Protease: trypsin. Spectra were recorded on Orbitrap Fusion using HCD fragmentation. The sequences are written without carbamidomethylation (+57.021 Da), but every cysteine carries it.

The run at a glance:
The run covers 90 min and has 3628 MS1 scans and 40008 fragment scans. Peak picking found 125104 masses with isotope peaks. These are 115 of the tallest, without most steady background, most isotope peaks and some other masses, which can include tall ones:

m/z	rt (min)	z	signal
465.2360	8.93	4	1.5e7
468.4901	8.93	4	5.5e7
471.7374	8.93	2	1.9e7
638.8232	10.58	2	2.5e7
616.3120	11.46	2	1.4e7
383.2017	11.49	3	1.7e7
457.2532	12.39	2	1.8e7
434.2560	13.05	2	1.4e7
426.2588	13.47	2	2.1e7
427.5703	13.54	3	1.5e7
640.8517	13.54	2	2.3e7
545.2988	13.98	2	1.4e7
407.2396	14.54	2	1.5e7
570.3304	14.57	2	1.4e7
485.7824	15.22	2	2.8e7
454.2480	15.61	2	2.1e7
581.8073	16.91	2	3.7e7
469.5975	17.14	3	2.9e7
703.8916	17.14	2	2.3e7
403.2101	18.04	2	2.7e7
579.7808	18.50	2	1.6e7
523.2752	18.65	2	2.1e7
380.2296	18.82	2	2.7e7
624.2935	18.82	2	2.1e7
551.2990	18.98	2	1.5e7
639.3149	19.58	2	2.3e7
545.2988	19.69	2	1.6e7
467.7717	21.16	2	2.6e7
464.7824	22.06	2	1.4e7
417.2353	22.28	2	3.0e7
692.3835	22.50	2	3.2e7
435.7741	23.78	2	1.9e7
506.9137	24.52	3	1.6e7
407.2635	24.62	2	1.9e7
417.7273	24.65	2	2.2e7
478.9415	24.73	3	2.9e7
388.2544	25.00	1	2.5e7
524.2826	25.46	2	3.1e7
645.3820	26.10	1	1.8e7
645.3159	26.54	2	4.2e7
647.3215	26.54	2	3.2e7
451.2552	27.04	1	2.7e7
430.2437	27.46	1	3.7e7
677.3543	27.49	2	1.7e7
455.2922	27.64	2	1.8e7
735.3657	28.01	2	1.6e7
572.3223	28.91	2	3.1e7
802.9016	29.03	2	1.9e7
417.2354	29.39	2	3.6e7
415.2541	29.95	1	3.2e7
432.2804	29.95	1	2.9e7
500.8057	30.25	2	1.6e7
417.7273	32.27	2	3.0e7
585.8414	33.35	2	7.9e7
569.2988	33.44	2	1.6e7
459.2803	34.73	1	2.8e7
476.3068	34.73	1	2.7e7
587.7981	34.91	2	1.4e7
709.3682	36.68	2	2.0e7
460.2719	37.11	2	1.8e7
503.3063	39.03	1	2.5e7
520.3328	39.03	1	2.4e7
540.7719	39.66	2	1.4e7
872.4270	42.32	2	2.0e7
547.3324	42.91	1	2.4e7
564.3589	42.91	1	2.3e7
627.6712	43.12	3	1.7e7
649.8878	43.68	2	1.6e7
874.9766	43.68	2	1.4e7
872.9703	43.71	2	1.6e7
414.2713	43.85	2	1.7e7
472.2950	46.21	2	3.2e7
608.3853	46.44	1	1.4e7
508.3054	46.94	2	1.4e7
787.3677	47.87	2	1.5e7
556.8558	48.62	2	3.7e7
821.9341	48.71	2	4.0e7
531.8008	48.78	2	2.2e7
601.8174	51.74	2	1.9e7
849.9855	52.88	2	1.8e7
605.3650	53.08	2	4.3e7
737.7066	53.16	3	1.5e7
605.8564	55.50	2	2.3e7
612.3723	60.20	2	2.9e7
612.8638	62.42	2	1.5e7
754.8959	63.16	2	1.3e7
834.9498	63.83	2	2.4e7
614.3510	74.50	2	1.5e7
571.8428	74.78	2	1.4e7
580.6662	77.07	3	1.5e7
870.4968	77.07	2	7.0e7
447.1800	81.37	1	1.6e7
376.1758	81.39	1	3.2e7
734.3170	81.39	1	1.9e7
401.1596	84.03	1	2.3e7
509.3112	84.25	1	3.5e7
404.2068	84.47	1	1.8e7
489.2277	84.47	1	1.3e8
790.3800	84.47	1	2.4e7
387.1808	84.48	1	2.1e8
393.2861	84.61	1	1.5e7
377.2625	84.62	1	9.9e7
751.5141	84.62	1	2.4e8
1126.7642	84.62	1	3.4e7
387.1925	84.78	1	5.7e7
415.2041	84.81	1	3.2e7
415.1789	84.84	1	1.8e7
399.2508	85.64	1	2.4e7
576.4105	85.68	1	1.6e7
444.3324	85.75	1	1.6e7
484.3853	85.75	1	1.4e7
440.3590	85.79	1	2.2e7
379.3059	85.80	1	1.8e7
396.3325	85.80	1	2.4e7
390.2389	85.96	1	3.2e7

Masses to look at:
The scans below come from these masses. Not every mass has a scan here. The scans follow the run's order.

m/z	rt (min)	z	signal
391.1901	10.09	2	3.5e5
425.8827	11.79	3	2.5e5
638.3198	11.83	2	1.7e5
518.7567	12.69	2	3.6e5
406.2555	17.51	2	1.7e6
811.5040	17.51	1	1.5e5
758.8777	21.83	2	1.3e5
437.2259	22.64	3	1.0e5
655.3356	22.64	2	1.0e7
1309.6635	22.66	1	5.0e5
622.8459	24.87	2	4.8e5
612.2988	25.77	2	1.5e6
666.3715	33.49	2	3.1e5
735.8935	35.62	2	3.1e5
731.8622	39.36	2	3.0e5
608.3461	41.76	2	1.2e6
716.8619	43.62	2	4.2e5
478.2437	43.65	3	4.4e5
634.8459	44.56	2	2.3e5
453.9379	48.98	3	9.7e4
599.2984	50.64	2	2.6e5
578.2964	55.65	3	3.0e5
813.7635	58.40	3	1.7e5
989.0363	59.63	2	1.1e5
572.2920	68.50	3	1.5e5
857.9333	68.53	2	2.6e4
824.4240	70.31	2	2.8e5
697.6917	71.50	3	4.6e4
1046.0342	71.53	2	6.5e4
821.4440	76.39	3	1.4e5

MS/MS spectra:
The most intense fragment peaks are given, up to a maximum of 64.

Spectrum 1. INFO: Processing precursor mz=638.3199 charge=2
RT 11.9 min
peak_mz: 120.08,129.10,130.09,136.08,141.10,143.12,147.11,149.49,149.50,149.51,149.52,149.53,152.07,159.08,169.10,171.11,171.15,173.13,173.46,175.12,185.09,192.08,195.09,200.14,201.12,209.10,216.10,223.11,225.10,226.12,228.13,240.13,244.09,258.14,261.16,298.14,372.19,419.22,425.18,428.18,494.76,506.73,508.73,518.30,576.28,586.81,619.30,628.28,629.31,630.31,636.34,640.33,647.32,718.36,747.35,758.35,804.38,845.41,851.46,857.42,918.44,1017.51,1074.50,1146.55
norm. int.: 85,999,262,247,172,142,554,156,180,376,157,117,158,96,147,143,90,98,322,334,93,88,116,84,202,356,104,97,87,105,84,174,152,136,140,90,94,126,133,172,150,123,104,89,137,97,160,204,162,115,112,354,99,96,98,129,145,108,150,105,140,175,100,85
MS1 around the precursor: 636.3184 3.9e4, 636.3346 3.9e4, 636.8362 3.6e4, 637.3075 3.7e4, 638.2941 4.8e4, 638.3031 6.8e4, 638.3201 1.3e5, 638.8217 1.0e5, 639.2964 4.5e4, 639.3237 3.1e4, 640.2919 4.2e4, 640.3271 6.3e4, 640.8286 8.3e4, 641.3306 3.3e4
Assigned peaks: 129.10 (y1-H2O), 147.11 (y1), 130.09 (y1-NH3), 240.13 (VTG-H2O internal), 629.31 (precursor-H2O^2), 851.46 (y8), 494.76 (y9^2), 261.16 (y2), 258.14 (VTG internal), 425.18 (b4), 758.35 (b7), 419.22 (y4), 857.42 (b8), 159.08 (b2), 372.19 (VTGN internal), 518.30 (y5), 120.08 (immonium F)
Peptide: TGEHSFVVTGNK
Chance of being right: 99%
Next best: none

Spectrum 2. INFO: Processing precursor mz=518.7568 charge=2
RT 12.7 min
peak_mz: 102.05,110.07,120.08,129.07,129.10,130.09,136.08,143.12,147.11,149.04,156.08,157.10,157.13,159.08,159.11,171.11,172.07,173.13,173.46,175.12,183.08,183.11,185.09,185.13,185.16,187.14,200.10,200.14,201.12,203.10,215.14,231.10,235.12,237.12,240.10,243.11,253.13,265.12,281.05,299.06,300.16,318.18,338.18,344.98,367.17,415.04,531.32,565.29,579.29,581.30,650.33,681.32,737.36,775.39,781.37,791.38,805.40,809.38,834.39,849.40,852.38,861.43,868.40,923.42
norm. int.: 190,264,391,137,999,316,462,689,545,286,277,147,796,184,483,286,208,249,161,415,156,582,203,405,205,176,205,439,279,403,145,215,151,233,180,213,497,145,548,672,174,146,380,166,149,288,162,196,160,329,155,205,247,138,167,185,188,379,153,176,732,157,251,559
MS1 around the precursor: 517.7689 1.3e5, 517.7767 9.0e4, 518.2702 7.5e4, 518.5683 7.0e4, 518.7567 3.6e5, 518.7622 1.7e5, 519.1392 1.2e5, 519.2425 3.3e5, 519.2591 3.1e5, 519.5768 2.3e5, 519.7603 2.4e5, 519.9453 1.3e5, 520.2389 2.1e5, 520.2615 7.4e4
Assigned peaks: 129.10 (y1-H2O), 157.13 (a2), 852.38 (y8), 923.42 (y9), 147.11 (y1), 185.13 (b2), 120.08 (immonium F), 130.09 (y1-NH3), 737.36 (y7), 300.16 (b3), 579.29 (y5), 650.33 (y6), 318.18 (y3)
Peptide: IADSANFNGK
Chance of being right: 99%
Next best: none

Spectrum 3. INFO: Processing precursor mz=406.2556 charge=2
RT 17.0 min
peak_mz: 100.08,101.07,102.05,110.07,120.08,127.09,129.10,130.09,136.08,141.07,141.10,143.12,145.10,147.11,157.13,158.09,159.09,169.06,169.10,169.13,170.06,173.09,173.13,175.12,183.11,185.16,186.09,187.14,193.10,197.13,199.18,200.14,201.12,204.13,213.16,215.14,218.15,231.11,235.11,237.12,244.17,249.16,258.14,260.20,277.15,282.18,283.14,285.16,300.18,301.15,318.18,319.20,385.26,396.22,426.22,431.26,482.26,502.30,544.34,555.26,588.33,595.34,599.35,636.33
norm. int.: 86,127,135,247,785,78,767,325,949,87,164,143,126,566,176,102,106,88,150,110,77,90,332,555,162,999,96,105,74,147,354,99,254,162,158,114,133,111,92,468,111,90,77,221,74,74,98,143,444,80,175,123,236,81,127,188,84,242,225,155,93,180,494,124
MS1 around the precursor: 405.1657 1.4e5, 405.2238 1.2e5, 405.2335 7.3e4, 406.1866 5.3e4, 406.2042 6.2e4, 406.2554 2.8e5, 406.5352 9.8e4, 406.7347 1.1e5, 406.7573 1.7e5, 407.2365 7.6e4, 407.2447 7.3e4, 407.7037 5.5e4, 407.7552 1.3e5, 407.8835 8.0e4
Assigned peaks: 185.16 (a2), 129.10 (y1-H2O), 147.11 (y1), 599.35 (y6), 300.18 (y6^2), 130.09 (y1-NH3), 502.30 (y5), 431.26 (y4), 318.18 (y3), 204.13 (y2), 213.16 (b2), 285.16 (LNG internal), 396.22 (PALN internal), 301.15 (y3-NH3), 282.18 (IPA internal)
Peptide: VIPALNGK
Chance of being right: 95%
Next best: none

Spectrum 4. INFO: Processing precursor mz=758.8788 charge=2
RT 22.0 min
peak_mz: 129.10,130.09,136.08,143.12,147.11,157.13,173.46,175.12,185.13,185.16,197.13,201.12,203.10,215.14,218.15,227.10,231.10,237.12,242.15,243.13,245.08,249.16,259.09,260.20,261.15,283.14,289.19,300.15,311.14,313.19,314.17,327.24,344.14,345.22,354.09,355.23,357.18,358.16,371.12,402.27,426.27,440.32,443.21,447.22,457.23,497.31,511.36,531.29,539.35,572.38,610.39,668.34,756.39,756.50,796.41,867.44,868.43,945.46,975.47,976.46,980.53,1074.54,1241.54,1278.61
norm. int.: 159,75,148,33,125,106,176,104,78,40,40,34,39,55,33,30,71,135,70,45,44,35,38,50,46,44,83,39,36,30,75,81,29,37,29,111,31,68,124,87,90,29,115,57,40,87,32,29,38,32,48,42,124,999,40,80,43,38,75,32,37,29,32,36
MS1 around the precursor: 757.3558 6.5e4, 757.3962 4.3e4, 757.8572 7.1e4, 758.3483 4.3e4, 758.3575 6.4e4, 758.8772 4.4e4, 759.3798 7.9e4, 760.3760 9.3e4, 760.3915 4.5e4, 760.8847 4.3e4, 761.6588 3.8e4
Assigned peaks: 129.10 (y1-H2O), 147.11 (y1), 443.21 (b4), 157.13 (a2), 185.13 (b2), 314.17 (b3), 130.09 (y1-NH3), 975.47 (y9), 447.22 (y4), 1074.54 (y10)
Peptide: ALEEVGD(me)KVDANDK
Chance of being right: 20%
Next best: ALEEVGDKVD(me)ANDK - 20%
The doubt is over which residue is modified.

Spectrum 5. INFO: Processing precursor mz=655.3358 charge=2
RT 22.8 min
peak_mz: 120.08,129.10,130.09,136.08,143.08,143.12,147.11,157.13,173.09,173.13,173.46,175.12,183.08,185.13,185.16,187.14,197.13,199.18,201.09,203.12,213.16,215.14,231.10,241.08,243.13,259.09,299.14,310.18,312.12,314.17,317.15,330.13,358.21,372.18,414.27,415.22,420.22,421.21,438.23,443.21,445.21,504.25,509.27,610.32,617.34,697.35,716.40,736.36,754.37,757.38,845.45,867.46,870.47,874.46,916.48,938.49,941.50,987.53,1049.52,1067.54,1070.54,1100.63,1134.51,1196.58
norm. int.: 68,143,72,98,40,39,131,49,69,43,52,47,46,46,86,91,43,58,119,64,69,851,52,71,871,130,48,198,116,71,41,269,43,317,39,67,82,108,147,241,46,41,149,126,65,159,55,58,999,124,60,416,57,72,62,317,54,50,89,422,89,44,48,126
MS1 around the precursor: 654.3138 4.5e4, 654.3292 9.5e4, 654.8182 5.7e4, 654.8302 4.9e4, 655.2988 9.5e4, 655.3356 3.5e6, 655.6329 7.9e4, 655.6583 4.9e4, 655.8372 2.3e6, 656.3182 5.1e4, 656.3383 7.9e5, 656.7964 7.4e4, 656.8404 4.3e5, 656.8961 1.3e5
Assigned peaks: 754.37 (y7), 243.13 (b2), 215.14 (a2), 1067.54 (y10), 867.46 (y8), 938.49 (y9), 372.18 (b3), 330.13 (EEA internal), 443.21 (b4), 310.18 (y2), 697.35 (y6), 509.27 (y4), 438.23 (y3), 129.10 (y1-H2O), 147.11 (y1), 259.09 (EE internal), 610.32 (y5), 1196.58 (y11), 201.09 (EA internal), 312.12 (EEA-H2O internal), 421.21 (y3-NH3), 136.08 (immonium Y), 1049.52 (y10-H2O), 420.22 (y3-H2O), 130.09 (y1-NH3), 241.08 (EE-H2O internal), 314.17 (EAL internal), 173.09 (TA internal), 415.22 (a4), 736.36 (y7-H2O), 231.10 (EE-CO internal), 157.13 (AL-CO internal), 183.08 (EA-H2O internal), 185.13 (AL internal), 317.15 (GSTA internal)
Peptide: IEEALGSTAQYK
Chance of being right: 99%
Next best: none

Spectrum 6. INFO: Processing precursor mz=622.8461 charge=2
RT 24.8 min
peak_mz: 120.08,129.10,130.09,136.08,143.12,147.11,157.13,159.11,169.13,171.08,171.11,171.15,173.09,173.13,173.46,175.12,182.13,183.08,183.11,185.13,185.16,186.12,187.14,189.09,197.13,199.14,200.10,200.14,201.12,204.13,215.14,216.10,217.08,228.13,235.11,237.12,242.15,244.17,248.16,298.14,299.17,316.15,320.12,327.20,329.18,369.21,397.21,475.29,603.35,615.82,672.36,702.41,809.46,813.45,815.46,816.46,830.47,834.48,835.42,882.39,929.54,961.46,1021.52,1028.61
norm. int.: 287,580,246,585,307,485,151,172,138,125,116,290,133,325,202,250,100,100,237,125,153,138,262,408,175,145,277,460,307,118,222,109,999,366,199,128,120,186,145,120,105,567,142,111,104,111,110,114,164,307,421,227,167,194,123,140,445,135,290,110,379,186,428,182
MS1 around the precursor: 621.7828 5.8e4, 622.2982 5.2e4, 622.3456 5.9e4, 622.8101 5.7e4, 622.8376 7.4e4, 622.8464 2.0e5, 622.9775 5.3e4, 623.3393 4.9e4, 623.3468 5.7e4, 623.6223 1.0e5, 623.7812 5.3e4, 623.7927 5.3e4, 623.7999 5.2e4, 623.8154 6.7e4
Assigned peaks: 217.08 (b2), 129.10 (y1-H2O), 316.15 (b3), 147.11 (y1), 830.47 (y7), 189.09 (a2), 929.54 (y8), 130.09 (y1-NH3), 702.41 (y6), 813.45 (y7-NH3), 1028.61 (y9), 603.35 (y5), 248.16 (y2), 298.14 (b3-H2O), 475.29 (y4), 327.20 (VVQ internal), 397.21 (b4-H2O), 329.18 (NIT internal)
Peptide: SEVVQVQNITK
Chance of being right: 99%
Next best: none

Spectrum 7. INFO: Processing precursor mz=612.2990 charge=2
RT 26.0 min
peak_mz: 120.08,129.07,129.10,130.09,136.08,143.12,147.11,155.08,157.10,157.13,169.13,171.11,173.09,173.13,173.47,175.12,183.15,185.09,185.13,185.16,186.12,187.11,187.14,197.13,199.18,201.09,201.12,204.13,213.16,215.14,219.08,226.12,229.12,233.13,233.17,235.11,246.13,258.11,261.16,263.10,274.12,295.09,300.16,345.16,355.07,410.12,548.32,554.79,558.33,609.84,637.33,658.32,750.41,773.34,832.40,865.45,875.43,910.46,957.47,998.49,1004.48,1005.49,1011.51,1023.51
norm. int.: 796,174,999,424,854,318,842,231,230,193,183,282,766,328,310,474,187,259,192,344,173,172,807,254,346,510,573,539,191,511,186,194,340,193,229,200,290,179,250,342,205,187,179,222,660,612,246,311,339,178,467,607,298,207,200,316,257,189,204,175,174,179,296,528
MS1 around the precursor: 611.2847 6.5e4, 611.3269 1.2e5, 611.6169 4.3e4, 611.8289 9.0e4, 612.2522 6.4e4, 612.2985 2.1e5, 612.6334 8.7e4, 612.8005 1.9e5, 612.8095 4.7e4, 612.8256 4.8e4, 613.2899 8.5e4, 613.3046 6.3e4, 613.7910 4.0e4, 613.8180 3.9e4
Assigned peaks: 129.10 (y1-H2O), 136.08 (immonium Y), 147.11 (y1), 173.09 (a2), 204.13 (y2), 1023.51 (y10), 201.09 (b2), 637.33 (y6), 130.09 (y1-NH3), 865.45 (y8), 750.41 (y7), 258.11 (b3), 1005.49 (y10-H2O), 186.12 (y2-H2O), 187.11 (y2-NH3)
Peptide: AEGTDIGNYVGK
Chance of being right: 99%
Next best: none

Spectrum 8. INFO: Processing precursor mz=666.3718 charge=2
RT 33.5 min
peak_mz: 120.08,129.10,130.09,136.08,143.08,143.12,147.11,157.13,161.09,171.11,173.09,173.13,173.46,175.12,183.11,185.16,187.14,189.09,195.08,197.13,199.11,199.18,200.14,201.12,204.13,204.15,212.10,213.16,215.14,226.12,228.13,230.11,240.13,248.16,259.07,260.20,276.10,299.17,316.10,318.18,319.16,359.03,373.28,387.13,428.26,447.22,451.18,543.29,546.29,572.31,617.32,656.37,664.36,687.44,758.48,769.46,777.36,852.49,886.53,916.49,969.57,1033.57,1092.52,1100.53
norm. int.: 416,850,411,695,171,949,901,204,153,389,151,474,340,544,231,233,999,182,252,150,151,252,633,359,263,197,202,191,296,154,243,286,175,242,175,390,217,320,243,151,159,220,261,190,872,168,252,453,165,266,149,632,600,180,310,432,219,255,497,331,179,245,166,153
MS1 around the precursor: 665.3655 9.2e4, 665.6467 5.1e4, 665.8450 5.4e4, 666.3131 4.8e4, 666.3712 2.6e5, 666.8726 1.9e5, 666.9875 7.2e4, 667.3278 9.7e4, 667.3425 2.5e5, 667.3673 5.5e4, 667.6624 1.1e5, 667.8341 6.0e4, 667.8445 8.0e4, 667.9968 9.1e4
Assigned peaks: 143.12 (a2), 147.11 (y1), 129.10 (y1-H2O), 886.53 (y9), 130.09 (y1-NH3), 260.20 (y2), 171.11 (b2), 299.17 (b3), 758.48 (y7), 572.31 (y11-H2O^2), 373.28 (y3), 1033.57 (y10), 276.10 (M(ox)GA internal), 687.44 (y6), 969.57 (y10-CH4SO)
Peptide: GIQM(ox)GAANSILIK
Chance of being right: 99%
Next best: none

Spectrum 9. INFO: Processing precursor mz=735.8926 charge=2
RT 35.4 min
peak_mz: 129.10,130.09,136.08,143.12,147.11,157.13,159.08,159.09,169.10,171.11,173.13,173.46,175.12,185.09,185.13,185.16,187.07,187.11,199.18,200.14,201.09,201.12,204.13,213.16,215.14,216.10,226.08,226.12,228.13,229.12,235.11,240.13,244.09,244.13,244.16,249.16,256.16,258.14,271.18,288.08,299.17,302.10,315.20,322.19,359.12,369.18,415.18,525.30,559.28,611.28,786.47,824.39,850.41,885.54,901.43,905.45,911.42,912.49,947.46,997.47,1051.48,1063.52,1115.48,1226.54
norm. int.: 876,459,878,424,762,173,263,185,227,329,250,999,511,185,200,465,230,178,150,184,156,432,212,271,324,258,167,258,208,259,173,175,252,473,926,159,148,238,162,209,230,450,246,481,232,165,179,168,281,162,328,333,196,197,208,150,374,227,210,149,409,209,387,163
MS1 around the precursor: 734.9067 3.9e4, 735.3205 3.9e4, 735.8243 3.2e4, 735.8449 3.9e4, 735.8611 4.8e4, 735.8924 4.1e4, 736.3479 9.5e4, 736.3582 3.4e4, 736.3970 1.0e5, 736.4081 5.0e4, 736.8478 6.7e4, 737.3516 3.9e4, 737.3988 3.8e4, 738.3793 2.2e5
Assigned peaks: 244.16 (y2), 129.10 (y1-H2O), 147.11 (y1), 130.09 (y1-NH3), 786.47 (y8), 885.54 (y9), 187.11 (a2)
Peptide: VDDGAQVASITAVPK
Chance of being right: 90%
Next best: none

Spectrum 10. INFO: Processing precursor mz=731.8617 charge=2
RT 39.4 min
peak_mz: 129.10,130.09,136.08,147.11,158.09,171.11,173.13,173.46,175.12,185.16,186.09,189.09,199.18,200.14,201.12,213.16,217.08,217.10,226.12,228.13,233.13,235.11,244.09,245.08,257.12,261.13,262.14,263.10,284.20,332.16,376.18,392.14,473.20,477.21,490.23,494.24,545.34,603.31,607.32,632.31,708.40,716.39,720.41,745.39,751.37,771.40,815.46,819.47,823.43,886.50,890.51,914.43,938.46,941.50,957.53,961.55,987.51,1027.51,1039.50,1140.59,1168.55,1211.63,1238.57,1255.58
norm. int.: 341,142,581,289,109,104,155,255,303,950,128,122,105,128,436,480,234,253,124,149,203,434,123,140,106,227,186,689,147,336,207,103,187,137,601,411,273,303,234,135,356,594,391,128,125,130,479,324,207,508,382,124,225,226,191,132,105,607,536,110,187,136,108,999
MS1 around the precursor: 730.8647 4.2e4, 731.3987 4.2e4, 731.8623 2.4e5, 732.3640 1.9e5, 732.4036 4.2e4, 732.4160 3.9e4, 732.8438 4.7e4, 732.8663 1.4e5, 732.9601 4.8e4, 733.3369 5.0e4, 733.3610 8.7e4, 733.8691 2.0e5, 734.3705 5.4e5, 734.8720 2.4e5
Assigned peaks: 263.10 (b2), 490.23 (y4), 716.39 (y6), 886.50 (y8), 815.46 (y7), 235.11 (a2), 129.10 (y1-H2O), 603.31 (y5), 147.11 (y1), 376.18 (y3), 957.53 (y9), 473.20 (y4-NH3), 262.14 (y2), 284.20 (AVL internal), 130.09 (y1-NH3), 257.12 (NAA internal), 392.14 (b3)
Peptide: FDENAAVLINNDK
Chance of being right: 99%
Next best: none

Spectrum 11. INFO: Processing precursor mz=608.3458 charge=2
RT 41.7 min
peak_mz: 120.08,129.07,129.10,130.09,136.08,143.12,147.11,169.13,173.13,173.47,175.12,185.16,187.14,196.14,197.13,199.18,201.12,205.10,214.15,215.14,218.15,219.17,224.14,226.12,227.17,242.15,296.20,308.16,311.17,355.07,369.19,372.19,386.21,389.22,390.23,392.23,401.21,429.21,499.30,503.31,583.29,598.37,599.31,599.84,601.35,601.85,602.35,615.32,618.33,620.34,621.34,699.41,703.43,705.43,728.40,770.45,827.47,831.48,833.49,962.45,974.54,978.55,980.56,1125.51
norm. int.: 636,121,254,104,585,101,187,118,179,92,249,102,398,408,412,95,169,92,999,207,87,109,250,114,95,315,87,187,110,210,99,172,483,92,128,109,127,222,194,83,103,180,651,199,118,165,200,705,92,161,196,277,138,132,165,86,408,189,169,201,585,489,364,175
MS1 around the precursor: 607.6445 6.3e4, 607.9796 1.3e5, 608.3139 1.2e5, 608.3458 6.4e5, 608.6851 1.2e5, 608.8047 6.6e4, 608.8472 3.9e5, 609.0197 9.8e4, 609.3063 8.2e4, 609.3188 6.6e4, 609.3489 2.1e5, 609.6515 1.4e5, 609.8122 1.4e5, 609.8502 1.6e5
Assigned peaks: 214.15 (a2), 120.08 (immonium F), 974.54 (y9), 386.21 (y3), 827.47 (y8), 242.15 (b2), 699.41 (y6), 224.14 (b2-H2O), 175.12 (y1), 429.21 (b4-NH3), 499.30 (y4), 598.37 (y5), 372.19 (b3-NH3), 369.19 (y3-NH3), 618.33 (b6), 389.22 (b3), 770.45 (y7)
Peptide: QIFGATVIPNR
Chance of being right: 99%
Next best: none

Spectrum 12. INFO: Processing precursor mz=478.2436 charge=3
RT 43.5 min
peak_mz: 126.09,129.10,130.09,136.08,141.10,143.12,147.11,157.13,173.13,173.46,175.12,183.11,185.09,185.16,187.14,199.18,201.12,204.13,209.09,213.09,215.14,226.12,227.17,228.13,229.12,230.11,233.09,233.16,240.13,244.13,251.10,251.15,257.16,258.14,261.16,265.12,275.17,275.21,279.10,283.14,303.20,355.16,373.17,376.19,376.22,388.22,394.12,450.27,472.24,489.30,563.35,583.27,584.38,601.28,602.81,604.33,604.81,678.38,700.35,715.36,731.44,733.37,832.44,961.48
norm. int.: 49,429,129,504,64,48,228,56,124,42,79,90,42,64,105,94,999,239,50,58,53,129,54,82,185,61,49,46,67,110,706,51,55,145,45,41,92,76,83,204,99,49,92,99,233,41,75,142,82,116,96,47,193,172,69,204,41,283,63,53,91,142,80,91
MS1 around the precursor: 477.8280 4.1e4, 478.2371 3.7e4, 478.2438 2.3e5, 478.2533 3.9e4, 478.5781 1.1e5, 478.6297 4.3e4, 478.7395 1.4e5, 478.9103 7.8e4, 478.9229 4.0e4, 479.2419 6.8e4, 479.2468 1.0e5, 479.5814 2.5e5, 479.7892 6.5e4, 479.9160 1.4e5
Assigned peaks: 201.12 (a2), 129.10 (y1-H2O), 376.22 (y3), 147.11 (y1), 604.33 (y5), 229.12 (b2), 601.28 (b5), 258.14 (y2-NH3), 733.37 (y6), 130.09 (y1-NH3), 489.30 (y4), 373.17 (DKE internal), 275.17 (y2), 961.48 (y8), 472.24 (b4), 832.44 (y7), 602.81 (y10^2), 700.35 (b6), 257.16 (y2-H2O), 715.36 (y6-H2O), 355.16 (DKE-H2O internal), 583.27 (b5-H2O)
Peptide: DLDKEVEDLTQK
Chance of being right: 99%
Next best: none

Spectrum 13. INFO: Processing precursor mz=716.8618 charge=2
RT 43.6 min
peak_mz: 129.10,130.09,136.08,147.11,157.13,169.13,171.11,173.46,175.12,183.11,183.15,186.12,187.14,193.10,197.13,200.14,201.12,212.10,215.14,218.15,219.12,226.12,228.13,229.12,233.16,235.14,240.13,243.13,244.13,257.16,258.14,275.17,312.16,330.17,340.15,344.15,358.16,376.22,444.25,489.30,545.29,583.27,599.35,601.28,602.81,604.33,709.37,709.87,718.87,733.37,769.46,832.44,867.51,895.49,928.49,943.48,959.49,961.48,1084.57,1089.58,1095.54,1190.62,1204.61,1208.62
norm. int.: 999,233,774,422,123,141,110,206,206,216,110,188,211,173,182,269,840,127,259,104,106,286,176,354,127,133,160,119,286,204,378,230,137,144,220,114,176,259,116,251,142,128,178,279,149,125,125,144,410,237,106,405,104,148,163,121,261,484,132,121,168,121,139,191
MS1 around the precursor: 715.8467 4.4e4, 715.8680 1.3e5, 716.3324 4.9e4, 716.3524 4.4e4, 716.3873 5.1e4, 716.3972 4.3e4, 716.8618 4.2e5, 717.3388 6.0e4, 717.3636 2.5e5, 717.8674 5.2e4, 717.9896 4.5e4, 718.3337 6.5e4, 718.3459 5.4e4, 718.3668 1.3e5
The same neutral mass as scan 12, in a different charge state and at about the same time. The peaks in common include scan 12's y2, y3, y4, y5, y6, y7, y8 and y10^2.
Assigned peaks: 129.10 (y1-H2O), 201.12 (a2), 961.48 (y8), 147.11 (y1), 832.44 (y7), 258.14 (y2-NH3), 229.12 (b2), 601.28 (b5), 376.22 (y3), 489.30 (y4), 733.37 (y6), 130.09 (y1-NH3), 275.17 (y2), 340.15 (EVE-H2O internal), 257.16 (y2-H2O), 358.16 (EVE internal), 602.81 (y10^2), 330.17 (DLT internal), 545.29 (y9^2), 1204.61 (y10), 312.16 (DLT-H2O internal), 583.27 (b5-H2O), 604.33 (y5), 1089.58 (y9), 943.48 (y8-H2O), 344.15 (b3)
Peptide: DLDKEVEDLTQK
Chance of being right: 99%
Next best: none

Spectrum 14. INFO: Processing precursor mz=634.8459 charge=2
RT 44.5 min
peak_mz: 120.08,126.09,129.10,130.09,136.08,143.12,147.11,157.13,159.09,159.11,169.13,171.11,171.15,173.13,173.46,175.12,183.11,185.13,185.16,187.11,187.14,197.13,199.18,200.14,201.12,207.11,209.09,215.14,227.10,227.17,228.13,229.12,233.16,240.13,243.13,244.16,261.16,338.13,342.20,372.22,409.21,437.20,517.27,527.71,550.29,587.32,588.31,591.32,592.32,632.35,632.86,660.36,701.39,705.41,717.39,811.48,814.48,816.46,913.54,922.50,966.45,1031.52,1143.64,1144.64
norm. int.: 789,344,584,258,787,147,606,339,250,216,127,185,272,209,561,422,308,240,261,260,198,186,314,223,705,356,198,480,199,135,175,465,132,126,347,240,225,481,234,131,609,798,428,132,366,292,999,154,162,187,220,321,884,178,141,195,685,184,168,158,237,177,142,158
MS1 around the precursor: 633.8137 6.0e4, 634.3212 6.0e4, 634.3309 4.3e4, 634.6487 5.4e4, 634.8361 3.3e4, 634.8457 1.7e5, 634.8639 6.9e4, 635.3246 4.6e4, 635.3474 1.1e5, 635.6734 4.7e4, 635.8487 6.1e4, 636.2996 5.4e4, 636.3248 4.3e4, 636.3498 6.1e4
Assigned peaks: 588.31 (y6), 701.39 (y7), 437.20 (b4-H2O), 814.48 (y8), 338.13 (b3-H2O), 517.27 (y5), 175.12 (y1), 550.29 (b5-H2O), 342.20 (EVL internal), 227.10 (b2), 209.09 (b2-H2O), 228.13 (GGL internal), 913.54 (y9)
Peptide: EPEVLIAGGLDR
Chance of being right: 99%
Next best: none

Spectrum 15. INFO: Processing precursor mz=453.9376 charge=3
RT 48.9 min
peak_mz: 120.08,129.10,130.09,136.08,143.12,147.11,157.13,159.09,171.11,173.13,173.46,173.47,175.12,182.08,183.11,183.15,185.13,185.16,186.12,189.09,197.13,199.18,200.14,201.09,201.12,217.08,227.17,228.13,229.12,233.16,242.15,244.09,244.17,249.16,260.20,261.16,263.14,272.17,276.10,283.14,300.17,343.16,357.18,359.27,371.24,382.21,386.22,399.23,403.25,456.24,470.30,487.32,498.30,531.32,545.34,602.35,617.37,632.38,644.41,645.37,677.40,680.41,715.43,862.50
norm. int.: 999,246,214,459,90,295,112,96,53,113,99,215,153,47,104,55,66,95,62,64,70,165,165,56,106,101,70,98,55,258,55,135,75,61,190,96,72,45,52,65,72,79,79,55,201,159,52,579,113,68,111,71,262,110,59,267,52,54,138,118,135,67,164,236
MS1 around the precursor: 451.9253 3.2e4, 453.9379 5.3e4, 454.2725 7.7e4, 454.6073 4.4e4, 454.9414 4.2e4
Assigned peaks: 120.08 (immonium F), 399.23 (b4), 147.11 (y1), 602.35 (y5), 498.30 (b5), 233.16 (FL-CO internal), 129.10 (y1-H2O), 862.50 (y7), 130.09 (y1-NH3), 371.24 (a4), 260.20 (y2), 200.14 (QV-CO internal), 715.43 (y6), 382.21 (b4-NH3), 244.09 (DQ internal), 645.37 (b6), 470.30 (a5), 201.12 (LD-CO internal), 228.13 (QV internal), 261.16 (FL internal), 343.16 (DQV internal), 357.18 (LDQ internal), 244.17 (y4^2), 300.17 (b3), 487.32 (y4), 456.24 (LDQV internal), 283.14 (b3-NH3), 186.12 (b2), 359.27 (y3), 229.12 (LD internal), 617.37 (a6), 272.17 (a3)
Peptide: KGNVVFLDQVLK
Chance of being right: 99%
Next best: none

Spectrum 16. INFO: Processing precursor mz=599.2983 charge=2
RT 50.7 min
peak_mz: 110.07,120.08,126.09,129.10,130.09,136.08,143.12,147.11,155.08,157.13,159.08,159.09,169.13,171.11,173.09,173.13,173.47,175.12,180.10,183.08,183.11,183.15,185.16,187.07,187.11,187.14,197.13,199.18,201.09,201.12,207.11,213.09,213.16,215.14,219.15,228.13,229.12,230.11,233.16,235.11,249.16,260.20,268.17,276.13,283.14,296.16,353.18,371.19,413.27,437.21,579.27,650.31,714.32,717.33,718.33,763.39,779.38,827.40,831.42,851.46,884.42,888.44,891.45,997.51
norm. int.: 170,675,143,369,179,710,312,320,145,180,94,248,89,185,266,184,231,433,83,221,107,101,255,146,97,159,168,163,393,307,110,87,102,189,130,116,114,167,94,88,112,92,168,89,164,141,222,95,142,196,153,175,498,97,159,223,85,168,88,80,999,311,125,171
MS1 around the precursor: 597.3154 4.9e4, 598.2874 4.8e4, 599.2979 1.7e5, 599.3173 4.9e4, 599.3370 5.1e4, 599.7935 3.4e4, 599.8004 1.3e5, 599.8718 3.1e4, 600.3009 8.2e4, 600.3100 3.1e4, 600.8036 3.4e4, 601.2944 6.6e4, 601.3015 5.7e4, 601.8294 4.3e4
Assigned peaks: 884.42 (y7), 136.08 (immonium Y), 120.08 (immonium F), 714.32 (y5), 175.12 (y1), 201.09 (b2), 173.09 (a2), 353.18 (b4-H2O), 183.08 (b2-H2O), 437.21 (y3), 997.51 (y8), 827.40 (y6), 296.16 (b3-H2O), 371.19 (b4)
Peptide: EAIGLNYFDR
Chance of being right: 99%
Next best: none

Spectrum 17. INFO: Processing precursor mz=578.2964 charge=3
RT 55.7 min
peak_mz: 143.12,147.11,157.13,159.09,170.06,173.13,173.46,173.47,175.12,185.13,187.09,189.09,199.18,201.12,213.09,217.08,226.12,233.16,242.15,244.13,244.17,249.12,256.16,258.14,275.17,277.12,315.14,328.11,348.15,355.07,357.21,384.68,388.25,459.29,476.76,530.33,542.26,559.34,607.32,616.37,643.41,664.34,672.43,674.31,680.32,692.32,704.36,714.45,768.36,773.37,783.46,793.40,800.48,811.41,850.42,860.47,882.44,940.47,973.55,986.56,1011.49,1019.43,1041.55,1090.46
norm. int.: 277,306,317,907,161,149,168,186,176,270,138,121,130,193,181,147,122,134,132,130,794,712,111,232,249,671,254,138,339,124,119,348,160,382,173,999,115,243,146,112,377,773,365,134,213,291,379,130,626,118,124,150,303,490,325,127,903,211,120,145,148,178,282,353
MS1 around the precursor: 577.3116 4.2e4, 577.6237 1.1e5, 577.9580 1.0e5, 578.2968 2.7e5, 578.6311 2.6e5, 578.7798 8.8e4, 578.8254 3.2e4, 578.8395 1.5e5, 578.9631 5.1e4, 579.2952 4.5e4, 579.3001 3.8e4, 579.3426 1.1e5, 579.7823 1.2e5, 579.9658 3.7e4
Assigned peaks: 159.09 (immonium W), 664.34 (b6), 768.36 (y6), 704.36 (y6-CH4SO), 384.68 (y6^2), 850.42 (b7), 147.11 (y1), 607.32 (b5), 542.26 (y4)
Peptide: IHNELGWLPETM(ox)FK selected as M+2
Chance of being right: 40%
Next best: none

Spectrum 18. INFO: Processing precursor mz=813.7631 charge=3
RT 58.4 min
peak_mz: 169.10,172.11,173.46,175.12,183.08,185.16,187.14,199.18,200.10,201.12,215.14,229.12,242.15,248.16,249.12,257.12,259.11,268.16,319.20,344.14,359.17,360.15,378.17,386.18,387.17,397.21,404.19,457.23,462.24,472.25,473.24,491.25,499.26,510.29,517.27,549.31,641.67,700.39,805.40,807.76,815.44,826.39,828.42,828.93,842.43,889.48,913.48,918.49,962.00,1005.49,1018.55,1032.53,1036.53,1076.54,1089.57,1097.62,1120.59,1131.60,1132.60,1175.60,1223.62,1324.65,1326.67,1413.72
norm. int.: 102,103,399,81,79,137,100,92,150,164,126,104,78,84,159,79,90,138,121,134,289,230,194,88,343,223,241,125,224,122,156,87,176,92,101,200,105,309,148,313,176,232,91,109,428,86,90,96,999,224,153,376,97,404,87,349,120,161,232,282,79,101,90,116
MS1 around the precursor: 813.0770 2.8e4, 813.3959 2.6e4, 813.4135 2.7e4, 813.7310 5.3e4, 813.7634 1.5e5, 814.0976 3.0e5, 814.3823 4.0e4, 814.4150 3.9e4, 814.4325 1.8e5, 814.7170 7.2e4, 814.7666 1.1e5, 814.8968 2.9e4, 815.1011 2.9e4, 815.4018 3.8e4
Assigned peaks: 962.00 (y18^2), 1097.62 (y10), 387.17 (b4-NH3), 807.76 (precursor-H2O^3), 700.39 (y6), 404.19 (b4), 397.21 (PAVE internal), 549.31 (y10^2), 499.26 (b5-H2O), 1018.55 (y19^2), 200.10 (b2), 268.16 (PAV internal), 457.23 (EDIV internal), 1120.59 (y21^2), 1413.72 (y13), 172.11 (a2), 517.27 (b5), 1324.65 (b13-H2O), 510.29 (PAVEL internal), 828.42 (y15^2), 1326.67 (y12), 913.48 (b9), 386.18 (b4-H2O), 257.12 (b3), 183.08 (b2-NH3)
Peptide: QAGFIPAVELSNDPTAKPEDIVK
Chance of being right: 90%
Next best: none

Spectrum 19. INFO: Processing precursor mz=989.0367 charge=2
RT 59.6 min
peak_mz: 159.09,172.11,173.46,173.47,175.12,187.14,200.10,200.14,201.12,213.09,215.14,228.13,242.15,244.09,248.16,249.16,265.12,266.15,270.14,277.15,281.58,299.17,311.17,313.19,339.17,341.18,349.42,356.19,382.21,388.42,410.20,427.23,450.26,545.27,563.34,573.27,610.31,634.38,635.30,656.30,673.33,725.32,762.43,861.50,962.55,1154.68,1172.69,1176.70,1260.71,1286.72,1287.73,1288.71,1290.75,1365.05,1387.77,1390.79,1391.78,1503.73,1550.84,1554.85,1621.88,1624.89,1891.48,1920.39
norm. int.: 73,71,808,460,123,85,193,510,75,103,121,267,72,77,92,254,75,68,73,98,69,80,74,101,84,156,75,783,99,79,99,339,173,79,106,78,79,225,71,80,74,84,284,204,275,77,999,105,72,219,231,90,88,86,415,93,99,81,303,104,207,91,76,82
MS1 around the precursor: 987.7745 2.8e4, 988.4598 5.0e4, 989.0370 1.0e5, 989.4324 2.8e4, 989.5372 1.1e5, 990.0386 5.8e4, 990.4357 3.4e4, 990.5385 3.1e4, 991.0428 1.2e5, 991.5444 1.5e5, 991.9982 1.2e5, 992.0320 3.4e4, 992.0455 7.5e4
Assigned peaks: 1172.69 (y11), 356.19 (b3), 200.14 (a2), 1387.77 (y13), 427.23 (b4), 1550.84 (y14), 762.43 (y7), 962.55 (y9), 228.13 (b2), 1287.73 (y12 M+1), 634.38 (y6), 1286.72 (y12), 1621.88 (y15), 861.50 (y8), 200.10 (QA internal), 450.26 (y4), 215.14 (LT internal), 563.34 (y5), 313.19 (LQA internal), 410.20 (b4-NH3), 248.16 (y2), 187.14 (LT-CO internal), 339.17 (b3-NH3), 299.17 (VQA internal), 573.27 (b5-NH3), 1154.68 (y11-H2O), 265.12 (YT internal), 201.12 (TV internal), 673.33 (b6-H2O), 242.15 (LQ internal), 172.11 (QA-CO internal)
Peptide: NLQAYTNPLTVQALTTTK
Chance of being right: 99%
Next best: none

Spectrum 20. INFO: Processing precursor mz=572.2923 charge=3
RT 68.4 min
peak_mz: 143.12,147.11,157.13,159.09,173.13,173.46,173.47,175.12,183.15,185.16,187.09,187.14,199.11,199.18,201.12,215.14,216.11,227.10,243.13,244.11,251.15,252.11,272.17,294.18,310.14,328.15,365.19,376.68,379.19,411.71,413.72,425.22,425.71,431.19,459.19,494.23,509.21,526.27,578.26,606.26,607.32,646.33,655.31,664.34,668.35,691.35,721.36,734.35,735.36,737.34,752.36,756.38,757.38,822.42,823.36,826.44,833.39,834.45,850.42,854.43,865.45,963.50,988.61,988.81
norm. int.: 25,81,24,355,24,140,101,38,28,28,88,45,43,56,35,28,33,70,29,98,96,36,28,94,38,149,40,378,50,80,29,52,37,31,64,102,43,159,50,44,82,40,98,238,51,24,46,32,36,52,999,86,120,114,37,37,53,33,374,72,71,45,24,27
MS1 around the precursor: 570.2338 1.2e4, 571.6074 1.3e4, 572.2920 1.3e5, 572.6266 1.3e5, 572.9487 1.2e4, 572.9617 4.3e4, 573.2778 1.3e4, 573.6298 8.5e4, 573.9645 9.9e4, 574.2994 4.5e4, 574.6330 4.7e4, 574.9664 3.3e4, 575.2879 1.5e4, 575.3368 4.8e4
Assigned peaks: 752.36 (y6), 376.68 (y6^2), 850.42 (b7), 159.09 (immonium W), 664.34 (b6), 526.27 (y4), 328.15 (PET internal), 822.42 (a7), 494.23 (b4), 655.31 (y5), 244.11 (GW internal), 251.15 (b2), 294.18 (y2), 607.32 (b5), 147.11 (y1), 865.45 (y7), 227.10 (PE internal), 459.19 (PETM internal), 833.39 (b7-NH3), 425.22 (y3), 963.50 (b8), 606.26 (PETMF internal), 199.11 (PE-CO internal), 365.19 (b3), 646.33 (b6-H2O), 310.14 (PET-H2O internal), 425.71 (b7^2), 252.11 (HN internal), 216.11 (GW-CO internal), 734.35 (y6-H2O), 243.13 (EL internal), 215.14 (EL-CO internal)
Peptide: IHNELGWLPETMFK
Chance of being right: 99%
Next best: none

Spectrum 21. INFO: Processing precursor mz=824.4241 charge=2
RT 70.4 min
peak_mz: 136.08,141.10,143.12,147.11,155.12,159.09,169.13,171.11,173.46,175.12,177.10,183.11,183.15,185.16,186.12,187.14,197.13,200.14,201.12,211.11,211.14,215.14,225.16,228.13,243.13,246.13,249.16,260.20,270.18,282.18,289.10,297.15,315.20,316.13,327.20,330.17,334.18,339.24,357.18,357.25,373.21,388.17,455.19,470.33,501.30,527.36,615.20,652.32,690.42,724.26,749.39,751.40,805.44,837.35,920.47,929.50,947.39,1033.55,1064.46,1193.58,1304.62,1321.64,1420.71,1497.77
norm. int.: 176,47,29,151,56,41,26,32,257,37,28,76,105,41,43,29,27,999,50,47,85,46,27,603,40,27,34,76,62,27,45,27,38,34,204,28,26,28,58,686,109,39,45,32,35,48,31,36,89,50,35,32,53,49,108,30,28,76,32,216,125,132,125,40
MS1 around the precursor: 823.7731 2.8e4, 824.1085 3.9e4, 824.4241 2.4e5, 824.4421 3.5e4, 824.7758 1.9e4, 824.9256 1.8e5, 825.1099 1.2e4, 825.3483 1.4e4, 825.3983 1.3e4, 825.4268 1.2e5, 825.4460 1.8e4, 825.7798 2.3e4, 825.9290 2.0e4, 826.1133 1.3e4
Assigned peaks: 200.14 (a2), 357.25 (y3), 228.13 (b2), 1193.58 (y10), 327.20 (b3), 136.08 (immonium Y), 147.11 (y1), 1321.64 (y11), 1304.62 (y11-NH3), 1420.71 (y12), 920.47 (y8), 183.15 (IP-CO internal), 690.42 (y6), 211.14 (IP internal), 260.20 (y2), 1033.55 (y9), 805.44 (y7), 527.36 (y5), 211.11 (b2-NH3), 289.10 (QC internal), 388.17 (VQC internal), 652.32 (y11-H2O^2), 470.33 (y4), 171.11 (GI internal), 143.12 (GI-CO internal), 339.24 (y3-H2O), 334.18 (YGI internal)
Peptide: NIVQCLDDYGIPLK
Chance of being right: 99%
Next best: none

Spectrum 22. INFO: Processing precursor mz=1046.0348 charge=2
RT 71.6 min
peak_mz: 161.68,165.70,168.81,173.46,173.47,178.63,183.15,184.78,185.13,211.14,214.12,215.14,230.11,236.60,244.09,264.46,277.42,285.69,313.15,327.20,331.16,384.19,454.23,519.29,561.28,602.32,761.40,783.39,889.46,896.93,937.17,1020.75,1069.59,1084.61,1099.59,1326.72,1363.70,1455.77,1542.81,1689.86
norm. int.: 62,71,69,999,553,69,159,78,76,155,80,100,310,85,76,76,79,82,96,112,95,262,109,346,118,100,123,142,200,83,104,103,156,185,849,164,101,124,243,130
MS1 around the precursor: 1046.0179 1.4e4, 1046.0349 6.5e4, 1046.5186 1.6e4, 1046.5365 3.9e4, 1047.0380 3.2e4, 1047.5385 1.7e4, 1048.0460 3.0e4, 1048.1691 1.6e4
Assigned peaks: 1099.59 (y11), 230.11 (b2), 384.19 (b4-H2O), 1542.81 (y16), 889.46 (y9), 1326.72 (y14), 1689.86 (y17), 1455.77 (y15), 761.40 (y7), 561.28 (y5), 313.15 (b3-H2O), 331.16 (b3), 244.09 (EGG internal)
Peptide: TQTAFSEGGLPIGASLEDLGK
Chance of being right: 99%
Next best: none

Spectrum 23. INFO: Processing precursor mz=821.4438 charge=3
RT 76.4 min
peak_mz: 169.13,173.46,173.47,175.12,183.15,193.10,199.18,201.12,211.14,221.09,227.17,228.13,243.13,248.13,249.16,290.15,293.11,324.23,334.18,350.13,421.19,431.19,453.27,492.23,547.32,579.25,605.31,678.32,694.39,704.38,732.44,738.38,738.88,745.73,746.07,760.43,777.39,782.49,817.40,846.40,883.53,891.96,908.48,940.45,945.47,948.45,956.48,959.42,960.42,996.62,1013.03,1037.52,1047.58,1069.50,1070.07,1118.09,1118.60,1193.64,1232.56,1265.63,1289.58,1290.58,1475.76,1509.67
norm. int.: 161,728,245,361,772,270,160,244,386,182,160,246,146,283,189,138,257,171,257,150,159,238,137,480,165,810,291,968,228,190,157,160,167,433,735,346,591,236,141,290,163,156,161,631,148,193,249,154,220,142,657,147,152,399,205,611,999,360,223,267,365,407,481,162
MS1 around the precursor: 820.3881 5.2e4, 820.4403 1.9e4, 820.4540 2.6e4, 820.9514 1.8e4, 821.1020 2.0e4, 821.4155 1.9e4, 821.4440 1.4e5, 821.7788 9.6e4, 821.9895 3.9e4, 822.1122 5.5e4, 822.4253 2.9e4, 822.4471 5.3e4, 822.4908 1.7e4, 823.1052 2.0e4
Assigned peaks: 1118.60 (y20^2 M+1), 746.07 (y20^3 M+1), 1013.03 (y18^2), 1118.09 (y20^2), 1475.76 (y13), 492.23 (y4), 745.73 (y20^3), 605.31 (y5), 1265.63 (y11), 956.48 (y17^2), 228.13 (b3), 704.38 (y6), 738.88 (y13^2 M+1), 738.38 (y13^2), 891.96 (y16^2)
Peptide: AGVPILELGHPLGFDEIVLSEEK
Chance of being right: 90%
Next best: none

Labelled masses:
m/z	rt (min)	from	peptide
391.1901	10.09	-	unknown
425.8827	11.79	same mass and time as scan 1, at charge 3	TGEHSFVVTGNK
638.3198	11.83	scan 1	TGEHSFVVTGNK
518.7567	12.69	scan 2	IADSANFNGK
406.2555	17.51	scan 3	VIPALNGK
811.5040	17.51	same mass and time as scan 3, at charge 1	VIPALNGK
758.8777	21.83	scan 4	ALEEVGD(me)KVDANDK (only a guess)
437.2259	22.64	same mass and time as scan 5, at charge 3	IEEALGSTAQYK
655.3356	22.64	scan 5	IEEALGSTAQYK
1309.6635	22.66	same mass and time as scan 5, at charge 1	IEEALGSTAQYK
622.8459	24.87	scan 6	SEVVQVQNITK
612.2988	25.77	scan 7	AEGTDIGNYVGK
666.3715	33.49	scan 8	GIQM(ox)GAANSILIK
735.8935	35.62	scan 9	VDDGAQVASITAVPK
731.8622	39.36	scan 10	FDENAAVLINNDK
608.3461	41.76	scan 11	QIFGATVIPNR
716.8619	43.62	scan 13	DLDKEVEDLTQK
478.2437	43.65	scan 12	DLDKEVEDLTQK
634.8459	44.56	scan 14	EPEVLIAGGLDR
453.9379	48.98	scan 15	KGNVVFLDQVLK
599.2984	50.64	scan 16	EAIGLNYFDR
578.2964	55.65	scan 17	IHNELGWLPETM(ox)FK selected as M+2 (only a guess)
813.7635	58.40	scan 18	QAGFIPAVELSNDPTAKPEDIVK
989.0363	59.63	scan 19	NLQAYTNPLTVQALTTTK
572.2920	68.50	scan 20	IHNELGWLPETMFK
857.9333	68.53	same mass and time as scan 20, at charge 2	IHNELGWLPETMFK
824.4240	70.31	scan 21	NIVQCLDDYGIPLK
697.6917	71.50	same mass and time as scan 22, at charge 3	TQTAFSEGGLPIGASLEDLGK
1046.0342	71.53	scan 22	TQTAFSEGGLPIGASLEDLGK
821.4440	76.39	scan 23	AGVPILELGHPLGFDEIVLSEEK